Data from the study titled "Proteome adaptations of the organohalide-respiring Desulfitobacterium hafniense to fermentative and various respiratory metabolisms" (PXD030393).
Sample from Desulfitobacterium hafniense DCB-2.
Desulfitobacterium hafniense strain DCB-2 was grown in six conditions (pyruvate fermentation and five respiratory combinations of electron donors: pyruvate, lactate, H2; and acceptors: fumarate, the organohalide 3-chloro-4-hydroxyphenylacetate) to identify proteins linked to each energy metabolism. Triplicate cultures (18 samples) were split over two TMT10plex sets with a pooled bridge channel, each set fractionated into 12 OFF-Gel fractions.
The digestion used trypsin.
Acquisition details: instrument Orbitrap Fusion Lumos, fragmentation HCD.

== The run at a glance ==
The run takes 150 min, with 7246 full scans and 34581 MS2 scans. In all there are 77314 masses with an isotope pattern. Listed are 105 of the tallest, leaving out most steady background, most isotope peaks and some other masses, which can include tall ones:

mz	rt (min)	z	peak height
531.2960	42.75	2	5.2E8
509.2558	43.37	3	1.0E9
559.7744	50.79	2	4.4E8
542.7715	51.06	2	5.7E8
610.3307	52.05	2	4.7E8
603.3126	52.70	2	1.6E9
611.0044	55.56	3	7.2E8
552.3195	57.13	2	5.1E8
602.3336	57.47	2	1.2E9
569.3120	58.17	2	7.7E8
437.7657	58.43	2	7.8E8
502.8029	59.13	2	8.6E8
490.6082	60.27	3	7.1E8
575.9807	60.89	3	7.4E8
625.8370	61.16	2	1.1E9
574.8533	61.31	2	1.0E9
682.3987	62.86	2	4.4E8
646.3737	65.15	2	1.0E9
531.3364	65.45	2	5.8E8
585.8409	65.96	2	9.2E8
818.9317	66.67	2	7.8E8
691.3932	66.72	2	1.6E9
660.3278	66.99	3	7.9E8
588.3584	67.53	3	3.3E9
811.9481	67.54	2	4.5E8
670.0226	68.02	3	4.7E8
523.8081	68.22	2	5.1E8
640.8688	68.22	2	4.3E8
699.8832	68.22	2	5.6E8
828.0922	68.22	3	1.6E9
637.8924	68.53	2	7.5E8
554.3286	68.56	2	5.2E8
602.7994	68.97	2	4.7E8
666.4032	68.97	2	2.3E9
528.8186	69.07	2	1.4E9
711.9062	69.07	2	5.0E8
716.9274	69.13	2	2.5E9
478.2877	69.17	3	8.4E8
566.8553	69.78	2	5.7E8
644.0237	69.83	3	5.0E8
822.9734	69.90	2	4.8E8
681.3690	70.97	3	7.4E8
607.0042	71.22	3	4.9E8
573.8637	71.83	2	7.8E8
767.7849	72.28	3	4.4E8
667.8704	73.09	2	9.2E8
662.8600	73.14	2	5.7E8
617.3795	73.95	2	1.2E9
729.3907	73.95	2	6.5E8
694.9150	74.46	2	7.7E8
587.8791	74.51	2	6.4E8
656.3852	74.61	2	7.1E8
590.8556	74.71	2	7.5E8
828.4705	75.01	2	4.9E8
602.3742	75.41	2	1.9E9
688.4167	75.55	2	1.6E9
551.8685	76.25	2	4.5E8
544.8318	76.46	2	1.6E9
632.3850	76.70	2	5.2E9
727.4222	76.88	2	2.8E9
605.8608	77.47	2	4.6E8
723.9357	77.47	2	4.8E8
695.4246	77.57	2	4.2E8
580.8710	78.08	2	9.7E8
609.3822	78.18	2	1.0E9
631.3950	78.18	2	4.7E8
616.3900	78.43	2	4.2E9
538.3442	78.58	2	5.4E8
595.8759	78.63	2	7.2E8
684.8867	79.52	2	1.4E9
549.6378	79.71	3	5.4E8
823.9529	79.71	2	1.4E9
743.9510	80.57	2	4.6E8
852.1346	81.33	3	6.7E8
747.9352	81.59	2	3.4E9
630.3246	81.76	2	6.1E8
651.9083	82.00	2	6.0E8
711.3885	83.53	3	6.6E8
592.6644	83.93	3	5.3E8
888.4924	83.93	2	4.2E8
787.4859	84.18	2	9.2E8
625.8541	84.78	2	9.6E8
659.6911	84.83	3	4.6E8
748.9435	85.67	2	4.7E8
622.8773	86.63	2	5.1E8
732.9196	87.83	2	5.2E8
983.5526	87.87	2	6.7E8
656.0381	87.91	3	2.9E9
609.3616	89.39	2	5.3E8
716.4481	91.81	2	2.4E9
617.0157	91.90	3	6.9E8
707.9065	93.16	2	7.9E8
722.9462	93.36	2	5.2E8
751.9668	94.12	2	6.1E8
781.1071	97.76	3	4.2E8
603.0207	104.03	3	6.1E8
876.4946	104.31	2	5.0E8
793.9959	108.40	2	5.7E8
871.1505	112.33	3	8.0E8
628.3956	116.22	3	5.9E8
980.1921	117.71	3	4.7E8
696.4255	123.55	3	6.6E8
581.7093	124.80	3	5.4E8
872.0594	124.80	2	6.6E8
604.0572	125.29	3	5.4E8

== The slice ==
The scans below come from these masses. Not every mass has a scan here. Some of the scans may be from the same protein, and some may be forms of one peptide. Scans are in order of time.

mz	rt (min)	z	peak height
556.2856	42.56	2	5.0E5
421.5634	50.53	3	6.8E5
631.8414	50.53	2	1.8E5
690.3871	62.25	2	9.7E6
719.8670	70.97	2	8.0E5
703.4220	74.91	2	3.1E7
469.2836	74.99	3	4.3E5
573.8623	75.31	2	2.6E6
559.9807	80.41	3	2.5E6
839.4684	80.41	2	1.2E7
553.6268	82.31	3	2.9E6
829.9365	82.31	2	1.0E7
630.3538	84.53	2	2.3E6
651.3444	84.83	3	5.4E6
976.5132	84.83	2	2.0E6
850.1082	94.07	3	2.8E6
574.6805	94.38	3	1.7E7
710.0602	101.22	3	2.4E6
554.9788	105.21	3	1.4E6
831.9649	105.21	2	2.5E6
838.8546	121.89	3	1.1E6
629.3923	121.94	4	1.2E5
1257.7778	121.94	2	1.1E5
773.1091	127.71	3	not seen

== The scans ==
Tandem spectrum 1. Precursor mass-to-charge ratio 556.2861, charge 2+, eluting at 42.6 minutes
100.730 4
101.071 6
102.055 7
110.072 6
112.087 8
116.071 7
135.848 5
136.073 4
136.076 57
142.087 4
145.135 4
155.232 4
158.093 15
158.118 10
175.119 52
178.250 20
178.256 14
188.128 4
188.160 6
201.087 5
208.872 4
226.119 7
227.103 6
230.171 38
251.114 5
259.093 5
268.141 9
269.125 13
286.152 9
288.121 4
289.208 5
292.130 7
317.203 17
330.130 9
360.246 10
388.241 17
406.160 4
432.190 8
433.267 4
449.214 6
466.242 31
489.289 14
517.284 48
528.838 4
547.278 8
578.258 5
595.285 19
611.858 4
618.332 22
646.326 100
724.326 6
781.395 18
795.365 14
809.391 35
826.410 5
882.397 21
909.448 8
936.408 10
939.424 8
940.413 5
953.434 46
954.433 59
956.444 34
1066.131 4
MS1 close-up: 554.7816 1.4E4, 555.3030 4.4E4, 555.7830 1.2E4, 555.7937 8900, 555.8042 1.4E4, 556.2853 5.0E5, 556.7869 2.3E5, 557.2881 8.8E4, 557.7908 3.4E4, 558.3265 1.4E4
Ion assignments: 101.07 [Imm-Q], 102.06 [Imm-E], 112.09 [Imm-R-NH3], 136.08 [Imm-Y], 158.09 [y(1)-NH3], 175.12 [y(1)], 201.09 [int AE], 230.17 [cleaved tag], 259.09 [int EE], 286.15 [y(2)-NH3], 289.21 [a(1)], 292.13 [int YQ], 317.20 [b(1)], 330.13 [int AEE], 360.25 [a(2)], 388.24 [b(2)], 449.21 [y(3)-NH3], 466.24 [y(3)], 489.29 [a(3)], 517.28 [b(3)], 547.28 [precursor-H2O²⁺], 578.26 [y(4)-NH3], 595.29 [y(4)], 618.33 [a(4)], 646.33 [b(4)], 724.33 [y(5)], 781.40 [a(5)], 795.37 [y(6)], 809.39 [b(5)]
Best match: (+229.16)-SAEEYQR
Estimated probability: 99%

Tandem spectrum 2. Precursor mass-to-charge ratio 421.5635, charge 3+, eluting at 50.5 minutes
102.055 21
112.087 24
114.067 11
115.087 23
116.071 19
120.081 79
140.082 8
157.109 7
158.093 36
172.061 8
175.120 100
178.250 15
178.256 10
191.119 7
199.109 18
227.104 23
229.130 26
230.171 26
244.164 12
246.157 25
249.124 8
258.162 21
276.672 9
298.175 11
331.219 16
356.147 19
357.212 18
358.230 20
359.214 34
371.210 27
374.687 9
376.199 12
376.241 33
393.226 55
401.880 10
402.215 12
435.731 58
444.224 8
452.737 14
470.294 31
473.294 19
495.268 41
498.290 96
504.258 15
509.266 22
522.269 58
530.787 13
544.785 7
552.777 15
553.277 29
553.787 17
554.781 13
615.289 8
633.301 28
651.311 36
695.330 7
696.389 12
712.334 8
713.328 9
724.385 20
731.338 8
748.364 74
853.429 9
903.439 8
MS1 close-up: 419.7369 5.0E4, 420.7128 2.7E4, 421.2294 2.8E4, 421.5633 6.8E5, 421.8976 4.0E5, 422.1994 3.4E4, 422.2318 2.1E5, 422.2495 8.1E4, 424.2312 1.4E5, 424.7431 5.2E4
Ion assignments: 102.06 [Imm-E], 112.09 [Imm-R-NH3], 120.08 [Imm-F], 157.11 [y(1)-H2O], 158.09 [y(1)-NH3], 175.12 [y(1)], 199.11 [int PE-CO], 227.10 [int PE], 229.13 [y(2)-NH3], 230.17 [cleaved tag], 246.16 [y(2)], 258.16 [b(2)²⁺], 298.18 [b(3)-NH3²⁺], 331.22 [a(1)], 356.15 [int PEE], 359.21 [b(1)], 371.21 [b(4)²⁺], 374.69 [y(6)²⁺], 376.20 [y(3)-NH3], 393.23 [y(3)], 435.73 [b(5)²⁺], 444.22 [y(7)-NH3²⁺], 452.74 [y(7)²⁺], 498.29 [b(2)-NH3], 504.26 [y(4)-H2O], 509.27 [b(6)²⁺], 522.27 [y(4)], 544.79 [b(7)²⁺], 633.30 [y(5)-H2O], 651.31 [y(5)], 724.39 [b(4)-NH3], 731.34 [y(6)-NH3], 748.36 [y(6)], 853.43 [b(5)-NH3]
Best match: (+229.16)-ERPEEFAR
Estimated probability: 99%

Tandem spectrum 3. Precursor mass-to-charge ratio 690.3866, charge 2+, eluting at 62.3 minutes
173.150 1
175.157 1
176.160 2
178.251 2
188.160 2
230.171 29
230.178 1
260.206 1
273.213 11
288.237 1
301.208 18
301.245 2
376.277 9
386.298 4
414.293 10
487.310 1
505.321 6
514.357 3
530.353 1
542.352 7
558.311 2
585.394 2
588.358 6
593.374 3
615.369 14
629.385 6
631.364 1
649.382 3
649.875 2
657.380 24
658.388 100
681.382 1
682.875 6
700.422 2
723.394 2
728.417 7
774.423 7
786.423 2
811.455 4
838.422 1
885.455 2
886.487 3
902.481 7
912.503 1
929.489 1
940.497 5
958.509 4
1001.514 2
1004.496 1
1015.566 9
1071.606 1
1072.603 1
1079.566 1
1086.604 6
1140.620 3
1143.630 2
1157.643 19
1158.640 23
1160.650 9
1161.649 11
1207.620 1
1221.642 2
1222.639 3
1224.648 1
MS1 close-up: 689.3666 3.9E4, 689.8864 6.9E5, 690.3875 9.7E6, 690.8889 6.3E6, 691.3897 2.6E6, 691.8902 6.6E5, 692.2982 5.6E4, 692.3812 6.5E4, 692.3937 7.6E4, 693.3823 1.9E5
Ion assignments: 230.17 [cleaved tag], 273.21 [a(1)], 301.21 [b(1)], 376.28 [y(1)], 530.35 [y(3)-CH4SO], 558.31 [b(4)], 658.39 [precursor-CH4SO²⁺], 681.38 [precursor-H2O²⁺], 786.42 [b(6)], 940.50 [b(8)-CH4SO], 1004.50 [b(8)], 1015.57 [y(8)-CH4SO], 1079.57 [y(8)]
Best match: (+229.16)-AAGEIDM(+15.99)AK(+229.16)
Estimated probability: 70%
Next best: (+229.16)-QIAADM(+15.99)EK(+229.16) 10%
Another sequence also explains some of the peaks.

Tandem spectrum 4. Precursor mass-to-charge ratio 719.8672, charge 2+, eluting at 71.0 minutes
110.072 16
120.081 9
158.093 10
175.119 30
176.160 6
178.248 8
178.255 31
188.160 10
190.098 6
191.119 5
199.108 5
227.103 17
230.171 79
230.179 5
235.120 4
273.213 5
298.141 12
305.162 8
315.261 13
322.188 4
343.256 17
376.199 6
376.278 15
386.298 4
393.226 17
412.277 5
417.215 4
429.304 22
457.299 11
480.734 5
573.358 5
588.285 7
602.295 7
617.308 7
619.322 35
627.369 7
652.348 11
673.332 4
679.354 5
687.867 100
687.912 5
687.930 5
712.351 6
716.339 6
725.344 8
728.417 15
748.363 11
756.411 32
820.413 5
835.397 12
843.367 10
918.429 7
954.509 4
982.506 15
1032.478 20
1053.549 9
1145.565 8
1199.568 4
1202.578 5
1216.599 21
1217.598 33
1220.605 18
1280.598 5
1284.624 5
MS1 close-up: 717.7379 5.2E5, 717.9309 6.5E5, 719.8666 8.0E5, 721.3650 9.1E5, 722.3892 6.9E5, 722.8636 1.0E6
Ion assignments: 120.08 [Imm-F], 158.09 [y(1)-NH3], 175.12 [y(1)], 230.17 [cleaved tag], 298.14 [int PEA], 305.16 [y(2)-NH3], 315.26 [a(1)], 322.19 [y(2)], 343.26 [b(1)], 376.20 [y(3)-NH3], 393.23 [y(3)], 429.30 [a(2)], 457.30 [b(2)], 602.30 [y(5)-NH3], 619.32 [y(5)], 627.37 [b(4)-CH4SO], 687.87 [precursor-CH4SO²⁺], 748.36 [y(6)], 756.41 [b(5)-CH4SO], 820.41 [b(5)], 835.40 [y(7)], 918.43 [y(8)-CH4SO], 982.51 [b(7)-CH4SO], 1032.48 [y(9)-CH4SO], 1053.55 [b(8)-CH4SO]
Best match: (+229.16)-LNM(+15.99)SEPEAFR
Estimated probability: 99%

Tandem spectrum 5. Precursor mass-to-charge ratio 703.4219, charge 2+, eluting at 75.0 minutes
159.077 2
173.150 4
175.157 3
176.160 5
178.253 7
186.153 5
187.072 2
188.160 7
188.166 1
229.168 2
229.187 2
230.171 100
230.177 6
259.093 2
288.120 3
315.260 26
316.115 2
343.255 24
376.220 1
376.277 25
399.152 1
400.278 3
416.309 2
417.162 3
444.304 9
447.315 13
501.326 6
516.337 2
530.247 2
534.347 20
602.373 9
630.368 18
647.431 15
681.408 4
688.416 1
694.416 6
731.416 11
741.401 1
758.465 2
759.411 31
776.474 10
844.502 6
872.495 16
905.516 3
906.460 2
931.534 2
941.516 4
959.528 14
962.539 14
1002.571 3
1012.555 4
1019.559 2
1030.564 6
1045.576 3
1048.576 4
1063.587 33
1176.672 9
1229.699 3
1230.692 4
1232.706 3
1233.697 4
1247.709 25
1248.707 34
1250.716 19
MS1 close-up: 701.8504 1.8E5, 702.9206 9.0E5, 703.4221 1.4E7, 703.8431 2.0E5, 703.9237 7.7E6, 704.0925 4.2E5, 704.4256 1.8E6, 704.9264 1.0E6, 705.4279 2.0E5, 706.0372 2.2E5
Ion assignments: 159.08 [int TG], 187.07 [int GE], 230.17 [cleaved tag], 259.09 [int EE], 288.12 [int TGE], 315.26 [a(1)], 316.12 [int GEE], 343.26 [b(1)], 376.28 [y(1)], 416.31 [a(2)], 417.16 [int TGEE], 444.30 [b(2)], 447.32 [y(2)], 501.33 [b(3)], 516.34 [y(3)-H2O], 534.35 [y(3)], 602.37 [a(4)], 630.37 [b(4)], 647.43 [y(4)], 694.42 [precursor-H2O²⁺], 731.42 [a(5)], 741.40 [b(5)-H2O], 758.47 [y(5)-H2O], 759.41 [b(5)], 776.47 [y(5)], 844.50 [a(6)], 872.50 [b(6)], 905.52 [y(6)], 931.53 [a(7)], 941.52 [b(7)-H2O], 959.53 [b(7)], 962.54 [y(7)], 1002.57 [a(8)], 1012.56 [b(8)-H2O], 1030.56 [b(8)], 1045.58 [y(8)-H2O], 1063.59 [y(8)]
Best match: (+229.16)-ITGEELSAK(+229.16)
Estimated probability: 99%

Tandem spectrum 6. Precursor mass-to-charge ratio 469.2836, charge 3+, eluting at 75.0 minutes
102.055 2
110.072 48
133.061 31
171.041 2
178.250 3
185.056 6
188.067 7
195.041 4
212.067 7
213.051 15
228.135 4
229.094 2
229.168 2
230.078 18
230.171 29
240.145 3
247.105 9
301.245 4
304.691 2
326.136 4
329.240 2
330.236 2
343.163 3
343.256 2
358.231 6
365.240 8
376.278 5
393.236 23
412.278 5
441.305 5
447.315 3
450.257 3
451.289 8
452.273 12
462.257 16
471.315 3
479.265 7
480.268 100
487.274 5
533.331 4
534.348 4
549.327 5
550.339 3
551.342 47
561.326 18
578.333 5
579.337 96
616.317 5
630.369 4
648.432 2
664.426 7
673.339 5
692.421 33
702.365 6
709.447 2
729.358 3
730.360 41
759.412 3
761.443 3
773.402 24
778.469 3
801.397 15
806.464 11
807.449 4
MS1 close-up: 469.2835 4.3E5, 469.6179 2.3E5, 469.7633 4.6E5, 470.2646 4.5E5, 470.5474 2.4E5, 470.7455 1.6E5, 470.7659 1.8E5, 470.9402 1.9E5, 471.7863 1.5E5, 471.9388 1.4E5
The same neutral mass as scan 5, at another charge and at about the same time. Shared peaks include that scan's b(1), b(4), b(5), y(1), y(2) and y(3).
Ion assignments: 102.06 [Imm-E], 230.17 [cleaved tag], 343.26 [b(1)], 376.28 [y(1)], 447.32 [y(2)], 534.35 [y(3)], 630.37 [b(4)], 759.41 [b(5)]
Best match: (+229.16)-ITGEELSAK(+229.16)
Estimated probability: 90%

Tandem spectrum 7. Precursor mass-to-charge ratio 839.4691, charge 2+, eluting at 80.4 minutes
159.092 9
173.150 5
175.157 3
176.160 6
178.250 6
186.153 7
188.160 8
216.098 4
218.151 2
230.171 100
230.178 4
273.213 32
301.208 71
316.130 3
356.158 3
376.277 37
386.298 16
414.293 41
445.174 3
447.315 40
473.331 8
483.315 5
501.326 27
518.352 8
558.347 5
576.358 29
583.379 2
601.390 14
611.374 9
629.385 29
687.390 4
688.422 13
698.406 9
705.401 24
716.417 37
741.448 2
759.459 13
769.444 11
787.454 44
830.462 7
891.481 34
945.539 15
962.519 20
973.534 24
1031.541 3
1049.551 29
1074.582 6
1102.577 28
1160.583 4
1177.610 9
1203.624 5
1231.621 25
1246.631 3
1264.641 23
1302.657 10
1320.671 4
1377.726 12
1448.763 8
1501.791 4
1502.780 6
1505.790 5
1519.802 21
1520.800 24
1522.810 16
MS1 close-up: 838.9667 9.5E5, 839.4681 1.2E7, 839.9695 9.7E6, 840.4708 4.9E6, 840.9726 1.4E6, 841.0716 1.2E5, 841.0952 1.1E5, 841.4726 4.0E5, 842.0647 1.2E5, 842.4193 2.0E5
Ion assignments: 159.09 [Imm-W], 216.10 [int SQ], 230.17 [cleaved tag], 273.21 [a(1)], 301.21 [b(1)], 316.13 [int WE], 376.28 [y(1)], 386.30 [a(2)], 414.29 [b(2)], 445.17 [int WEE], 447.32 [y(2)], 473.33 [a(3)], 483.32 [b(3)-H2O], 501.33 [b(3)], 558.35 [y(3)-H2O], 576.36 [y(3)], 601.39 [a(4)], 611.37 [b(4)-H2O], 629.39 [b(4)], 687.39 [y(4)-H2O], 688.42 [a(5)], 698.41 [b(5)-H2O], 705.40 [y(4)], 716.42 [b(5)], 759.46 [a(6)], 769.44 [b(6)-H2O], 787.45 [b(6)], 830.46 [precursor-H2O²⁺], 891.48 [y(5)], 945.54 [a(7)], 962.52 [y(6)], 973.53 [b(7)], 1031.54 [y(7)-H2O], 1049.55 [y(7)], 1074.58 [a(8)], 1102.58 [b(8)], 1160.58 [y(8)-NH3], 1177.61 [y(8)], 1203.62 [a(9)], 1231.62 [b(9)], 1246.63 [y(9)-H2O], 1264.64 [y(9)], 1302.66 [b(10)], 1377.73 [y(10)]
Best match: (+229.16)-ALSQSAWEEAK(+229.16)
Estimated probability: 99%

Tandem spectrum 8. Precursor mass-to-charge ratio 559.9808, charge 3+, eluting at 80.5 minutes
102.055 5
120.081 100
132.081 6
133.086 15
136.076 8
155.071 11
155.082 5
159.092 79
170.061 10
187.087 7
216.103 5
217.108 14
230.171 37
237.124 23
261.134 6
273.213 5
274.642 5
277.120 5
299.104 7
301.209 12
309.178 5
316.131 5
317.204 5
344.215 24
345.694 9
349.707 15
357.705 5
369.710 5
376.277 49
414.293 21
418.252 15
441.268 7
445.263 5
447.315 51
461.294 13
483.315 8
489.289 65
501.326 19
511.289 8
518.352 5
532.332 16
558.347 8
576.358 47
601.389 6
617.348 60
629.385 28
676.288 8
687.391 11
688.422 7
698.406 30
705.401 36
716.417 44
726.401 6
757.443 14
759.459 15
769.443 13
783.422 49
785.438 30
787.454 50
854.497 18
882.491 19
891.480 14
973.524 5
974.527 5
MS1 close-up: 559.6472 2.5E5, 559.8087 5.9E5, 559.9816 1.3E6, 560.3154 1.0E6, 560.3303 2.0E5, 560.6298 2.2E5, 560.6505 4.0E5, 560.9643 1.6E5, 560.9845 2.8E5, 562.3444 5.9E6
Same neutral mass as scan 7, in a different charge state and at about the same time. The peaks in common include scan 7's b(4), b(5), b(6), y(1), y(2), y(3), y(4) and y(5).
Ion assignments: 102.06 [Imm-E], 159.09 [Imm-W], 230.17 [cleaved tag], 273.21 [a(1)], 301.21 [b(1)], 316.13 [int WE], 376.28 [y(1)], 414.29 [b(2)], 447.32 [y(2)], 483.32 [b(3)-H2O], 501.33 [b(3)], 558.35 [y(3)-H2O], 576.36 [y(3)], 601.39 [a(4)], 629.39 [b(4)], 687.39 [y(4)-H2O], 688.42 [a(5)], 698.41 [b(5)-H2O], 705.40 [y(4)], 716.42 [b(5)], 759.46 [a(6)], 769.44 [b(6)-H2O], 787.45 [b(6)], 891.48 [y(5)]
Best match: (+229.16)-ALSQSAWEEAK(+229.16)
Estimated probability: 99%

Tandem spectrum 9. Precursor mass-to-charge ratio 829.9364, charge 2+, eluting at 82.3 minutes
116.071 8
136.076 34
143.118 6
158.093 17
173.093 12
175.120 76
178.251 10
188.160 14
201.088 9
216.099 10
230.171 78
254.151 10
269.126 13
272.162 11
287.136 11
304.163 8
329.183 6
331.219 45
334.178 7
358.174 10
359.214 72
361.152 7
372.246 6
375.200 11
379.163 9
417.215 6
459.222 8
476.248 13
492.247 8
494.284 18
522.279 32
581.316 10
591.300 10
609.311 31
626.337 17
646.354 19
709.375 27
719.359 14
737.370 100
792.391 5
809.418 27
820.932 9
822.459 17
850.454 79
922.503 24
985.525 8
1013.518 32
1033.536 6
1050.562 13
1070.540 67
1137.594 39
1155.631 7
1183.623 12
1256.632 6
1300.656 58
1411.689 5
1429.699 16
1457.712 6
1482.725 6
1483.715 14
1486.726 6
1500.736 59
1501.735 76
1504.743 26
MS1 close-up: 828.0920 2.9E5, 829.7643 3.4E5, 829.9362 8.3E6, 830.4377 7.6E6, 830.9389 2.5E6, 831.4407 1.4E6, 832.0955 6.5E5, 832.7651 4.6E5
Ion assignments: 136.08 [Imm-Y], 158.09 [y(1)-NH3], 173.09 [int TA], 175.12 [y(1)], 201.09 [int AE], 216.10 [int SQ], 230.17 [cleaved tag], 254.15 [int GIT-H2O], 272.16 [int GIT], 287.14 [y(2)-NH3], 304.16 [y(2)], 329.18 [int SQL], 331.22 [a(1)], 334.18 [int LYG], 358.17 [y(3)-NH3], 359.21 [b(1)], 361.15 [int YSQ-H2O], 375.20 [y(3)], 379.16 [int YSQ], 459.22 [y(4)-NH3], 476.25 [y(4)], 492.25 [int YSQL], 494.28 [a(2)], 522.28 [b(2)], 581.32 [a(3)], 591.30 [b(3)-H2O], 609.31 [b(3)], 646.35 [y(6)], 709.38 [a(4)], 719.36 [b(4)-H2O], 737.37 [b(4)], 792.39 [y(7)-NH3], 809.42 [y(7)], 820.93 [precursor-H2O²⁺], 822.46 [a(5)], 850.45 [b(5)], 922.50 [y(8)], 985.53 [a(6)], 1013.52 [b(6)], 1033.54 [y(9)-NH3], 1050.56 [y(9)], 1070.54 [b(7)], 1137.59 [y(10)], 1155.63 [a(8)], 1183.62 [b(8)], 1300.66 [y(11)]
Best match: (+229.16)-EYSQLYGITAER
Estimated probability: 99%

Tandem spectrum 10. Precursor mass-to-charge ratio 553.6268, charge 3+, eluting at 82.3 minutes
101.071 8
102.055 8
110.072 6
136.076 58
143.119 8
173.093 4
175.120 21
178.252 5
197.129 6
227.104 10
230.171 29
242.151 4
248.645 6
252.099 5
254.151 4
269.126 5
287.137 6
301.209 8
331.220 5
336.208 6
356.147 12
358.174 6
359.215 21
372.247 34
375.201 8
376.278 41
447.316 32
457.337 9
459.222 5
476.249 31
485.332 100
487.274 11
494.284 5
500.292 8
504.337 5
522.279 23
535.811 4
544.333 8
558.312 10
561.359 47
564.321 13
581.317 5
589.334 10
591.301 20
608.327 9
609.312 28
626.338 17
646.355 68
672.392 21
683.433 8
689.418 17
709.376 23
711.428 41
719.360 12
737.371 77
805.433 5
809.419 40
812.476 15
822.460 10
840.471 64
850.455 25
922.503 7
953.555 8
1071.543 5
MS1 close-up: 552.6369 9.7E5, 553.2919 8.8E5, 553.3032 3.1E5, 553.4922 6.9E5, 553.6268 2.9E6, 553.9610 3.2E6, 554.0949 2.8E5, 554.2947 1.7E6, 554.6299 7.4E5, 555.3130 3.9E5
The same neutral mass as scan 9, at another charge and at about the same time. Recurring here: scan 9's b(4), b(5), y(1), y(3), y(4), y(6), y(7) and y(8).
Ion assignments: 101.07 [Imm-Q], 102.06 [Imm-E], 136.08 [Imm-Y], 173.09 [int TA], 175.12 [y(1)], 230.17 [cleaved tag], 242.15 [int QL], 287.14 [y(2)-NH3], 331.22 [a(1)], 358.17 [y(3)-NH3], 359.22 [b(1)], 375.20 [y(3)], 459.22 [y(4)-NH3], 476.25 [y(4)], 494.28 [a(2)], 522.28 [b(2)], 581.32 [a(3)], 589.33 [y(5)], 591.30 [b(3)-H2O], 609.31 [b(3)], 646.36 [y(6)], 709.38 [a(4)], 719.36 [b(4)-H2O], 737.37 [b(4)], 809.42 [y(7)], 822.46 [a(5)], 850.46 [b(5)], 922.50 [y(8)]
Best match: (+229.16)-EYSQLYGITAER
Estimated probability: 99%

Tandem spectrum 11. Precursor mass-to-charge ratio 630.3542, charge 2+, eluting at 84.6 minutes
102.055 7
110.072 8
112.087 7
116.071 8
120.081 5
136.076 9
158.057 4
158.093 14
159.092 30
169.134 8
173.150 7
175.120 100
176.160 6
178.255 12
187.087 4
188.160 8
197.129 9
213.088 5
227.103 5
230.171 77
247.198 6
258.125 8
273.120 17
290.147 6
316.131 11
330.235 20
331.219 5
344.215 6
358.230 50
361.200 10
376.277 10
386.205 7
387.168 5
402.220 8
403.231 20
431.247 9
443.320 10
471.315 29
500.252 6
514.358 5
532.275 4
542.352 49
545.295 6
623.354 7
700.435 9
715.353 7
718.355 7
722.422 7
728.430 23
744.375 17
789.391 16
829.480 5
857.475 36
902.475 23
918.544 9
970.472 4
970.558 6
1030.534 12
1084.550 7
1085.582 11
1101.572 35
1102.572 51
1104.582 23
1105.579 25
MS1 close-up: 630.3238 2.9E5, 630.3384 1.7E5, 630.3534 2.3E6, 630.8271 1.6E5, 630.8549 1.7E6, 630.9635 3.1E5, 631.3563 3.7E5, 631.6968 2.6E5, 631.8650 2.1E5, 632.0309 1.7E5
Ion assignments: 102.06 [Imm-E], 112.09 [Imm-R-NH3], 158.09 [y(1)-NH3], 159.09 [Imm-W], 175.12 [y(1)], 230.17 [cleaved tag], 258.13 [y(4)-NH3²⁺], 273.12 [y(2)-NH3], 290.15 [y(2)], 316.13 [int WE], 330.24 [a(1)], 358.23 [b(1)], 386.21 [y(3)-NH3], 387.17 [int AWE], 403.23 [y(3)], 443.32 [a(2)], 471.32 [b(2)], 500.25 [int LAWE], 514.36 [a(3)], 532.28 [y(4)], 542.35 [b(3)], 700.44 [a(4)], 718.36 [y(5)], 728.43 [b(4)], 789.39 [y(6)], 829.48 [a(5)], 857.48 [b(5)], 902.48 [y(7)], 970.56 [b(6)], 1085.58 [b(7)]
Best match: (+229.16)-QLAWEIDR
Estimated probability: 99%

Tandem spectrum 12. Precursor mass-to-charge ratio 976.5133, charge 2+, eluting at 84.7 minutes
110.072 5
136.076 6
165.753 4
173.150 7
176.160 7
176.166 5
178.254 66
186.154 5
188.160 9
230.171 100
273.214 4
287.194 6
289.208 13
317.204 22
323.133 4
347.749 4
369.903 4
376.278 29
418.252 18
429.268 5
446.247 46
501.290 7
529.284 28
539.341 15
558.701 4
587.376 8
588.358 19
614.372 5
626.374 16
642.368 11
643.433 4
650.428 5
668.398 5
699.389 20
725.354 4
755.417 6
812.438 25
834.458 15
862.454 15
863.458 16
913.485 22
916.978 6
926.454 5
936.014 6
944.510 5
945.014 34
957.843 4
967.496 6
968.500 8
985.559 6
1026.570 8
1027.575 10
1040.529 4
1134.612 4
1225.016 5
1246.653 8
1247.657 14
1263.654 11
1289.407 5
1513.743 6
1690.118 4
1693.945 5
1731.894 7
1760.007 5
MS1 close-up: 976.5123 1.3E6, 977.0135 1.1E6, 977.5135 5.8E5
Ion assignments: 136.08 [Imm-Y], 230.17 [cleaved tag], 289.21 [a(1)], 317.20 [b(1)], 376.28 [y(1)], 418.25 [a(2)], 446.25 [b(2)], 529.28 [b(3)-CH4SO], 539.34 [y(2)], 626.37 [y(3)], 642.37 [b(4)-CH4SO], 699.39 [b(5)-CH4SO], 755.42 [y(4)], 812.44 [y(5)], 862.45 [b(6)-CH4SO], 863.46 [b(6)-CH4SO M+1], 913.49 [y(6)], 926.45 [b(6)], 944.51 [precursor-CH4SO²⁺], 1026.57 [y(7)], 1027.58 [y(7) M+1], 1246.65 [y(9)]
Best match: (+229.16)-SEM(+15.99)IGYLTGESYK(+229.16)
Estimated probability: 99%

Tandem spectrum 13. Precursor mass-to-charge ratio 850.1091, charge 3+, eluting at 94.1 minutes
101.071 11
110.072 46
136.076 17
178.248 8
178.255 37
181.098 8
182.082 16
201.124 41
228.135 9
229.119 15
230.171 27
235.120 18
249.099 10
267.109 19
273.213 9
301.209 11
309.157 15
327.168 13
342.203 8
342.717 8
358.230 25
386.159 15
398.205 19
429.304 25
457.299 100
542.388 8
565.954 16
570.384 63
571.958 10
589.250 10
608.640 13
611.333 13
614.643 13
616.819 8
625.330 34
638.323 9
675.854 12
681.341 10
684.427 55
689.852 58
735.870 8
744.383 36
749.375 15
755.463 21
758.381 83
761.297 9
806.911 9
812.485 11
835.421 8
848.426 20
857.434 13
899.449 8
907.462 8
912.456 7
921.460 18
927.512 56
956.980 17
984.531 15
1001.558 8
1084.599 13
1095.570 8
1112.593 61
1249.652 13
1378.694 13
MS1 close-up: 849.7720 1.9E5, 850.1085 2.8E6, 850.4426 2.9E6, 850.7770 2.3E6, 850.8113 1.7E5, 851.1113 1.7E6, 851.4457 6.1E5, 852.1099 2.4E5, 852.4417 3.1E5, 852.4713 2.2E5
Ion assignments: 101.07 [Imm-Q], 110.07 [Imm-H], 136.08 [Imm-Y], 182.08 [y(1)], 201.12 [int LD-CO], 228.14 [int IN], 229.12 [int LD], 230.17 [cleaved tag], 235.12 [int HP], 249.10 [int HE-H2O], 267.11 [int HE], 273.21 [a(1)], 301.21 [b(1)], 309.16 [int PTQ-H2O], 327.17 [int PTQ], 342.20 [int LLD], 358.23 [b(2)], 398.21 [int PTQA], 429.30 [a(3)], 457.30 [b(3)], 542.39 [a(4)], 570.38 [b(4)], 616.82 [b(11)-NH3²⁺], 625.33 [b(11)²⁺], 681.34 [b(12)-NH3²⁺], 684.43 [b(5)], 689.85 [b(12)²⁺], 749.38 [b(13)-H2O²⁺], 755.46 [b(6)], 758.38 [b(13)²⁺], 806.91 [b(14)²⁺], 812.49 [b(7)], 848.43 [b(15)-H2O²⁺], 857.43 [b(15)²⁺], 912.46 [b(16)-H2O²⁺], 921.46 [b(16)²⁺], 927.51 [b(8)], 956.98 [b(17)²⁺], 984.53 [b(9)], 1084.60 [a(10)], 1095.57 [b(10)-NH3], 1112.59 [b(10)], 1249.65 [b(11)], 1378.69 [b(12)]
Best match: (+229.16)-AGVINAGDGQHEHPTQALLDLY
Estimated probability: 99%

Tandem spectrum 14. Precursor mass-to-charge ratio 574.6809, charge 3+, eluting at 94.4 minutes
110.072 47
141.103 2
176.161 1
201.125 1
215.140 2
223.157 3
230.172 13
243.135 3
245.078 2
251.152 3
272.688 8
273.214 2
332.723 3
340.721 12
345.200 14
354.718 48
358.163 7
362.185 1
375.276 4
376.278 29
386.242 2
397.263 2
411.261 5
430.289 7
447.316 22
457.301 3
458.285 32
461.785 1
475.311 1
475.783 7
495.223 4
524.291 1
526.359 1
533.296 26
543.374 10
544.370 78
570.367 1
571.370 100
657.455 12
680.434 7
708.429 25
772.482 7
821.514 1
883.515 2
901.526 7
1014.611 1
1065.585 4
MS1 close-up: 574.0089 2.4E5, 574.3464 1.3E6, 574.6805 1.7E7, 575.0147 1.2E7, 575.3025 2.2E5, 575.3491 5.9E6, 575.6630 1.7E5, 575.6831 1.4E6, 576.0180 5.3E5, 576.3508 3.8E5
Ion assignments: 110.07 [Imm-H], 215.14 [int IE-CO], 223.16 [int LH-CO], 230.17 [cleaved tag], 243.14 [int IE], 245.08 [int ED], 251.15 [int LH], 272.69 [y(3)²⁺], 345.20 [b(1)], 354.72 [b(4)²⁺], 358.16 [int IED], 376.28 [y(1)], 411.26 [b(5)²⁺], 430.29 [a(2)], 447.32 [y(2)], 458.29 [b(2)], 475.78 [b(6)²⁺], 495.22 [int HIED], 524.29 [b(7)-H2O²⁺], 526.36 [y(3)-H2O], 533.30 [b(7)²⁺], 543.37 [a(3)], 544.37 [y(3)], 571.37 [b(3)], 657.46 [y(4)], 680.43 [a(4)], 708.43 [b(4)], 772.48 [y(5)], 821.51 [b(5)], 883.52 [y(6)-H2O], 901.53 [y(6)], 1014.61 [y(7)], 1065.59 [b(7)]
Best match: (+229.16)-DLLHIEDLPAK(+229.16)
Estimated probability: 99%

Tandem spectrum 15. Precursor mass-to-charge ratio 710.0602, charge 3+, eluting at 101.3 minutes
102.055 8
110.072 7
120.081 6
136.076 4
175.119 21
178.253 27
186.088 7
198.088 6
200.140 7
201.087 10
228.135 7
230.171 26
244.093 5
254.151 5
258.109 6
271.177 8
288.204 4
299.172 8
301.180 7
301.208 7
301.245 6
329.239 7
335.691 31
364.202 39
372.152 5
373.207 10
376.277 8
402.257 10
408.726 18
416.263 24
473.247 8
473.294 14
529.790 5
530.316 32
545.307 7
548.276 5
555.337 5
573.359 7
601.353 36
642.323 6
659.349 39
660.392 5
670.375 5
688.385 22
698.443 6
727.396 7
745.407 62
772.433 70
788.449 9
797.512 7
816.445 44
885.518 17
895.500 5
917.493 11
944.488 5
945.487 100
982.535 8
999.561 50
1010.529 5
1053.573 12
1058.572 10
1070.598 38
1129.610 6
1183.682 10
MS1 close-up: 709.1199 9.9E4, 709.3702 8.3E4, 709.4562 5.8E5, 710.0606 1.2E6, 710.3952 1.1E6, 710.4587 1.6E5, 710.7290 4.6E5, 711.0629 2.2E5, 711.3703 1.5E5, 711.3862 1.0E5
Ion assignments: 102.06 [Imm-E], 175.12 [y(1)], 186.09 [int AN], 200.14 [int NI-CO], 201.09 [int AE], 228.14 [int NI], 230.17 [cleaved tag], 244.09 [int NE], 258.11 [int GAE], 271.18 [y(2)-NH3], 288.20 [y(2)], 299.17 [int LAN], 301.21 [b(1)], 372.15 [int NEGA], 402.26 [b(2)], 416.26 [y(4)], 473.29 [b(3)], 530.32 [b(4)], 545.31 [y(5)], 573.36 [a(5)], 601.35 [b(5)], 642.32 [y(6)-NH3], 659.35 [y(6)], 660.39 [a(6)], 670.38 [b(6)-H2O], 688.39 [b(6)], 727.40 [b(7)-H2O], 745.41 [b(7)], 772.43 [y(7)], 788.45 [a(8)], 816.45 [b(8)], 885.52 [y(8)], 917.49 [a(9)], 945.49 [b(9)], 982.54 [y(9)-NH3], 999.56 [y(9)], 1053.57 [y(10)-NH3], 1058.57 [b(10)], 1070.60 [y(10)], 1129.61 [b(11)], 1183.68 [y(11)]
Best match: (+229.16)-ATAGASGAELANIINEGALR
Estimated probability: 99%

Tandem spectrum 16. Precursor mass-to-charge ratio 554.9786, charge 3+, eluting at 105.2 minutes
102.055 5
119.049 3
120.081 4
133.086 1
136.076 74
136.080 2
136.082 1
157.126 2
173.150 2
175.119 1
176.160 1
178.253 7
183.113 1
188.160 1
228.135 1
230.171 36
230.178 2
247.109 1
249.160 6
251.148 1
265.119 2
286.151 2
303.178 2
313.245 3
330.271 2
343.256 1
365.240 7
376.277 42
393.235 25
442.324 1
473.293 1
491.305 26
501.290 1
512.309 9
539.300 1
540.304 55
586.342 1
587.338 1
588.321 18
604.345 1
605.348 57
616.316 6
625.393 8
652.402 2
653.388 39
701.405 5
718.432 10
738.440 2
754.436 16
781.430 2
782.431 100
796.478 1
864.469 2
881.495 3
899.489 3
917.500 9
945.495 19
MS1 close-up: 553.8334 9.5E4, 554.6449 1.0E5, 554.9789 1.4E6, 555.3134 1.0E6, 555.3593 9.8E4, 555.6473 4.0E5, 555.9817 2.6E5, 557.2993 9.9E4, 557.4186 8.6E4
Ion assignments: 102.06 [Imm-E], 120.08 [Imm-F], 136.08 [Imm-Y], 228.14 [int LN], 230.17 [cleaved tag], 303.18 [y(3)²⁺], 365.24 [a(1)], 376.28 [y(1)], 393.24 [b(1)], 473.29 [y(2)-H2O], 491.31 [y(2)], 512.31 [a(2)], 540.30 [b(2)], 587.34 [y(3)-H2O], 588.32 [y(3)-NH3], 605.35 [y(3)], 625.39 [a(3)], 653.39 [b(3)], 701.41 [y(4)-NH3], 718.43 [y(4)], 754.44 [a(4)], 782.43 [b(4)], 864.47 [y(5)-NH3], 881.50 [y(5)], 917.50 [a(5)], 945.50 [b(5)]
Best match: (+229.16)-YFIEYLNDK(+229.16)
Estimated probability: 99%

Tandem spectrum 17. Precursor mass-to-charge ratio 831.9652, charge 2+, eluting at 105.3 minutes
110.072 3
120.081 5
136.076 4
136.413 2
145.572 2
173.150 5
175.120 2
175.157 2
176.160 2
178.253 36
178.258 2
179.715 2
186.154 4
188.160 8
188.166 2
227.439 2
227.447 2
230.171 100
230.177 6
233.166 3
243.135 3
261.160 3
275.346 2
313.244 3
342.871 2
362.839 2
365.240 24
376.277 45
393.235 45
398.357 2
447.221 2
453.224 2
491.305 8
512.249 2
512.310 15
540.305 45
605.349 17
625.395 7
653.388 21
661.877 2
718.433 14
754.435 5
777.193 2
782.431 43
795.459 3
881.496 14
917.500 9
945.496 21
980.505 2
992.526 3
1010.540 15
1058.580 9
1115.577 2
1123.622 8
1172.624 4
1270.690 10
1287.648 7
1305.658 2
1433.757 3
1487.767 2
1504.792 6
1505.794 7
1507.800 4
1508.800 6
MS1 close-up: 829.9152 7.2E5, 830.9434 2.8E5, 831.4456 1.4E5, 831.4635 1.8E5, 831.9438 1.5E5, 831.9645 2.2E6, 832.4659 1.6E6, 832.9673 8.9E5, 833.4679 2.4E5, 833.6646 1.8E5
The same neutral mass as scan 16, in a different charge state and at about the same time. The peaks in common include scan 16's b(3), b(4), b(5), y(1), y(2), y(3), y(4) and y(5).
Ion assignments: 120.08 [Imm-F], 136.08 [Imm-Y], 230.17 [cleaved tag], 233.17 [int FI-CO], 243.14 [int IE], 261.16 [int FI], 365.24 [a(1)], 376.28 [y(1)], 393.24 [b(1)], 491.31 [y(2)], 512.31 [a(2)], 540.31 [b(2)], 605.35 [y(3)], 625.40 [a(3)], 653.39 [b(3)], 718.43 [y(4)], 754.44 [a(4)], 782.43 [b(4)], 881.50 [y(5)], 917.50 [a(5)], 945.50 [b(5)], 992.53 [y(6)-H2O], 1010.54 [y(6)], 1058.58 [b(6)], 1123.62 [y(7)], 1172.62 [b(7)], 1270.69 [y(8)], 1287.65 [b(8)]
Best match: (+229.16)-YFIEYLNDK(+229.16)
Estimated probability: 99%

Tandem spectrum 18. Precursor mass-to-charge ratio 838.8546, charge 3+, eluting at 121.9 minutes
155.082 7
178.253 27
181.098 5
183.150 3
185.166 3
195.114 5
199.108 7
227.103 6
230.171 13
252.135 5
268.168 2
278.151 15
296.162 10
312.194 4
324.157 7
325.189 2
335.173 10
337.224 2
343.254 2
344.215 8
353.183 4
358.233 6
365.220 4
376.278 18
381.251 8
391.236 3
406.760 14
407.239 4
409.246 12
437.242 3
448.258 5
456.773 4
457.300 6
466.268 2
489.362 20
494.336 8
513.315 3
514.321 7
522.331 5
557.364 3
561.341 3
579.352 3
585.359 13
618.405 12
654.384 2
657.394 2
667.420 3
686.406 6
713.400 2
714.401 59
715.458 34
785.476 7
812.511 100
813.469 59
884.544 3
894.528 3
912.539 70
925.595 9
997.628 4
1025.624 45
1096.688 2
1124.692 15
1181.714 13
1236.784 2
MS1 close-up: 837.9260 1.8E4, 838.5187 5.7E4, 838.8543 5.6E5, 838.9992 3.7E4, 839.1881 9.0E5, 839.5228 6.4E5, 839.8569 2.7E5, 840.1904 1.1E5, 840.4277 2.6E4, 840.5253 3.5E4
Ion assignments: 155.08 [int GP], 181.10 [int PT-H2O], 195.11 [int PP], 199.11 [int PT], 227.10 [int PE], 230.17 [cleaved tag], 252.14 [int GPP], 278.15 [int PPT-H2O], 296.16 [int PPT], 312.19 [int PTL], 324.16 [int PPE], 344.22 [b(1)], 353.18 [int GPPT], 358.23 [y(4)²⁺], 376.28 [y(1)], 406.76 [y(5)²⁺], 409.25 [int PPTL], 437.24 [int LPPE], 457.30 [b(2)], 489.36 [y(2)], 514.32 [b(3)], 522.33 [int PPTLL], 557.36 [a(4)], 585.36 [b(4)], 618.41 [y(3)], 667.42 [y(10)²⁺], 686.41 [a(5)], 714.40 [b(5)], 715.46 [y(4)], 785.48 [a(6)], 812.51 [y(5)], 813.47 [b(6)], 884.54 [a(7)], 894.53 [b(7)-H2O], 912.54 [b(7)], 925.60 [y(6)], 997.63 [a(8)], 1025.62 [b(8)], 1124.69 [b(9)], 1181.71 [b(10)], 1236.78 [y(9)]
Best match: (+229.16)-NLGAEVVLVGPPTLLPPEIK(+229.16)
Estimated probability: 99%

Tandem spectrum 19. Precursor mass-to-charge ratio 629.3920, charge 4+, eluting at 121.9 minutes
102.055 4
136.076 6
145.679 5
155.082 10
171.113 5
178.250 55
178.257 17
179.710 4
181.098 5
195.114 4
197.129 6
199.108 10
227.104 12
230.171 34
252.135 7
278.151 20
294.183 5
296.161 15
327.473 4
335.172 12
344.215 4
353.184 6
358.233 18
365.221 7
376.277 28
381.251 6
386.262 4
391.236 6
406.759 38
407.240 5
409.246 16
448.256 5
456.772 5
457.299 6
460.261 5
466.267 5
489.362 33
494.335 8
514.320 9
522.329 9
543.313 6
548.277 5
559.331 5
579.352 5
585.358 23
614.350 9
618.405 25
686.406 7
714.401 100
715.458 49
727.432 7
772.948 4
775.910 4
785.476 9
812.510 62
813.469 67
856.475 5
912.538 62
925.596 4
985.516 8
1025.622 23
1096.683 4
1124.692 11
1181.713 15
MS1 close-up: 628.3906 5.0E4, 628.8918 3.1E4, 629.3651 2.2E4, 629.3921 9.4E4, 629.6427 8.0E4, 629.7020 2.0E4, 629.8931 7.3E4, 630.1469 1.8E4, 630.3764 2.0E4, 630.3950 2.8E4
The same neutral mass as scan 18, at another charge and at about the same time. Recurring here: that scan's y(1), y(2), y(3), y(4), y(4)²⁺, y(5), y(5)²⁺ and y(6).
Ion assignments: 102.06 [Imm-E], 155.08 [int GP], 171.11 [int LG], 181.10 [int PT-H2O], 195.11 [int PP], 199.11 [int PT], 227.10 [int PE], 230.17 [cleaved tag], 252.14 [int GPP], 278.15 [int PPT-H2O], 296.16 [int PPT], 344.22 [b(1)], 353.18 [int GPPT], 358.23 [y(4)²⁺], 376.28 [y(1)], 406.76 [y(5)²⁺], 409.25 [int PPTL], 457.30 [b(2)], 489.36 [y(2)], 514.32 [b(3)], 522.33 [int PPTLL], 585.36 [b(4)], 618.41 [y(3)], 686.41 [a(5)], 714.40 [b(5)], 715.46 [y(4)], 785.48 [a(6)], 812.51 [y(5)], 813.47 [b(6)], 912.54 [b(7)], 925.60 [y(6)], 1025.62 [b(8)], 1124.69 [b(9)], 1181.71 [b(10)]
Best match: (+229.16)-NLGAEVVLVGPPTLLPPEIK(+229.16)
Estimated probability: 99%

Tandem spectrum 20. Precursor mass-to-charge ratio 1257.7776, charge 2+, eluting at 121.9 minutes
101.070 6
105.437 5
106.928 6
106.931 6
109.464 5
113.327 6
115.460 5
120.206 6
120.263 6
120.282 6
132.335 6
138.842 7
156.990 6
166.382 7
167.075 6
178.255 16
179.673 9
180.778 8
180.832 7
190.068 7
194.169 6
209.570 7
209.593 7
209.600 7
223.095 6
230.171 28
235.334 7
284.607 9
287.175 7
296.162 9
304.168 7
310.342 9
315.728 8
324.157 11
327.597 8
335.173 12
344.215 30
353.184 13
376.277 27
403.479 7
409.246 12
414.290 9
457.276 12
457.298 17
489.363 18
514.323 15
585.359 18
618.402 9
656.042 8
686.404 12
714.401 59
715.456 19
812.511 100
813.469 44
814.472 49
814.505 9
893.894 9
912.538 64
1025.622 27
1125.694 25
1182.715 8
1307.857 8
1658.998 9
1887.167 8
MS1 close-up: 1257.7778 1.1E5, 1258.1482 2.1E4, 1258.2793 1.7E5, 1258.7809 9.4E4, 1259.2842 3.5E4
Same neutral mass as scan 18, in a different charge state and at about the same time. Shared peaks include that scan's b(6), b(7), b(8), y(1), y(2), y(3), y(4) and y(5).
Ion assignments: 230.17 [cleaved tag], 296.16 [int PPT], 324.16 [int PPE], 344.22 [b(1)], 353.18 [int GPPT], 376.28 [y(1)], 409.25 [int PPTL], 457.30 [b(2)], 489.36 [y(2)], 514.32 [b(3)], 585.36 [b(4)], 618.40 [y(3)], 686.40 [a(5)], 714.40 [b(5)], 715.46 [y(4)], 812.51 [y(5)], 813.47 [b(6)], 912.54 [b(7)], 1025.62 [b(8)]
Best match: (+229.16)-NLGAEVVLVGPPTLLPPEIK(+229.16)
Estimated probability: 99%

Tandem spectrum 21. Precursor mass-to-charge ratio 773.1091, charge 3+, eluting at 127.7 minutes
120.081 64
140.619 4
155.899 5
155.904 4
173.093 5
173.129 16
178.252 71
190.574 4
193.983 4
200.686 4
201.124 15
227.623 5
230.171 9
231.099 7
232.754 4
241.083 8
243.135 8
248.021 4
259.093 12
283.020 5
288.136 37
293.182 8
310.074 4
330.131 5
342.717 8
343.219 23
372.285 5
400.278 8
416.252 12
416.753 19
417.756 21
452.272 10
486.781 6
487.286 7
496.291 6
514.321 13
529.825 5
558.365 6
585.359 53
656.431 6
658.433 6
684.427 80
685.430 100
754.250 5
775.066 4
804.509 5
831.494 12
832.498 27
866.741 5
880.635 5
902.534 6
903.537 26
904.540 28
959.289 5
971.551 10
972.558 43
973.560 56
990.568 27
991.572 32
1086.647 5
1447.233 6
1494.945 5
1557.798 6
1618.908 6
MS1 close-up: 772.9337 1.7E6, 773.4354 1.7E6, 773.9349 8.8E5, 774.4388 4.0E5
Ion assignments: none made
Best match: no confident match

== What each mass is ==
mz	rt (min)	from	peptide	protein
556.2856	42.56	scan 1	(+229.16)-SAEEYQR	Pyruvate phosphate dikinase PEP/pyruvate-binding (B8FZV3)
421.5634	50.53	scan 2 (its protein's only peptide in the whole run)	(+229.16)-ERPEEFAR	Alpha/beta hydrolase fold protein (B8FP78) (rests on one peptide)
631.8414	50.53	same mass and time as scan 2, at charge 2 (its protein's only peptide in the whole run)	(+229.16)-ERPEEFAR	Alpha/beta hydrolase fold protein (B8FP78) (rests on one peptide)
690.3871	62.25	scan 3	(+229.16)-AAGEIDM(+15.99)AK(+229.16) (uncertain)	Pyruvate phosphate dikinase PEP/pyruvate-binding (B8FZV3), if the peptide is right
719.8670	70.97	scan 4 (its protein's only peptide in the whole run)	(+229.16)-LNM(+15.99)SEPEAFR	Stage 0 sporulation protein A homolog (B8FYG8) (rests on one peptide)
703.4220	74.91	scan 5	(+229.16)-ITGEELSAK(+229.16)	Metal-dependent carboxypeptidase (B8FXJ3)
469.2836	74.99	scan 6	(+229.16)-ITGEELSAK(+229.16)	Metal-dependent carboxypeptidase (B8FXJ3)
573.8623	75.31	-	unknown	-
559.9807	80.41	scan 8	(+229.16)-ALSQSAWEEAK(+229.16)	Metal-dependent carboxypeptidase (B8FXJ3)
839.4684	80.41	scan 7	(+229.16)-ALSQSAWEEAK(+229.16)	Metal-dependent carboxypeptidase (B8FXJ3)
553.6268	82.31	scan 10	(+229.16)-EYSQLYGITAER	pyrB
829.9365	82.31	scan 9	(+229.16)-EYSQLYGITAER	pyrB
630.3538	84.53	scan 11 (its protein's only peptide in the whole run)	(+229.16)-QLAWEIDR	2-hydroxyglutaryl-CoA dehydratase D-component (B8FVK2) (rests on one peptide)
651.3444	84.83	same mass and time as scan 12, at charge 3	(+229.16)-SEM(+15.99)IGYLTGESYK(+229.16)	Metal-dependent carboxypeptidase (B8FXJ3)
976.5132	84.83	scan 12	(+229.16)-SEM(+15.99)IGYLTGESYK(+229.16)	Metal-dependent carboxypeptidase (B8FXJ3)
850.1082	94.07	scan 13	(+229.16)-AGVINAGDGQHEHPTQALLDLY	pyrB
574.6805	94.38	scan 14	(+229.16)-DLLHIEDLPAK(+229.16)	pyrB
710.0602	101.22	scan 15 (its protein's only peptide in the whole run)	(+229.16)-ATAGASGAELANIINEGALR	ftsH (rests on one peptide)
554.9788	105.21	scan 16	(+229.16)-YFIEYLNDK(+229.16)	Metal-dependent carboxypeptidase (B8FXJ3)
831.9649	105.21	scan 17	(+229.16)-YFIEYLNDK(+229.16)	Metal-dependent carboxypeptidase (B8FXJ3)
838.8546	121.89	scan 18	(+229.16)-NLGAEVVLVGPPTLLPPEIK(+229.16)	pyrB
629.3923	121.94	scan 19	(+229.16)-NLGAEVVLVGPPTLLPPEIK(+229.16)	pyrB
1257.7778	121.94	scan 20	(+229.16)-NLGAEVVLVGPPTLLPPEIK(+229.16)	pyrB
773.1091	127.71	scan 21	unknown	-

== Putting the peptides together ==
- Scans 5, 6, 7, 8, 12, 16 and 17: 4 peptides of Metal-dependent carboxypeptidase (Dhaf_2889, B8FXJ3). These scans cover residues 46-58, 112-122 and 478-495 of its 502 residues.
- Scans 9, 10, 13, 14, 18, 19 and 20: 4 peptides of Aspartate carbamoyltransferase catalytic subunit (pyrB, B8FT13). These scans cover residues 7-17, 124-145, 180-199 and 239-250 of its 312 residues.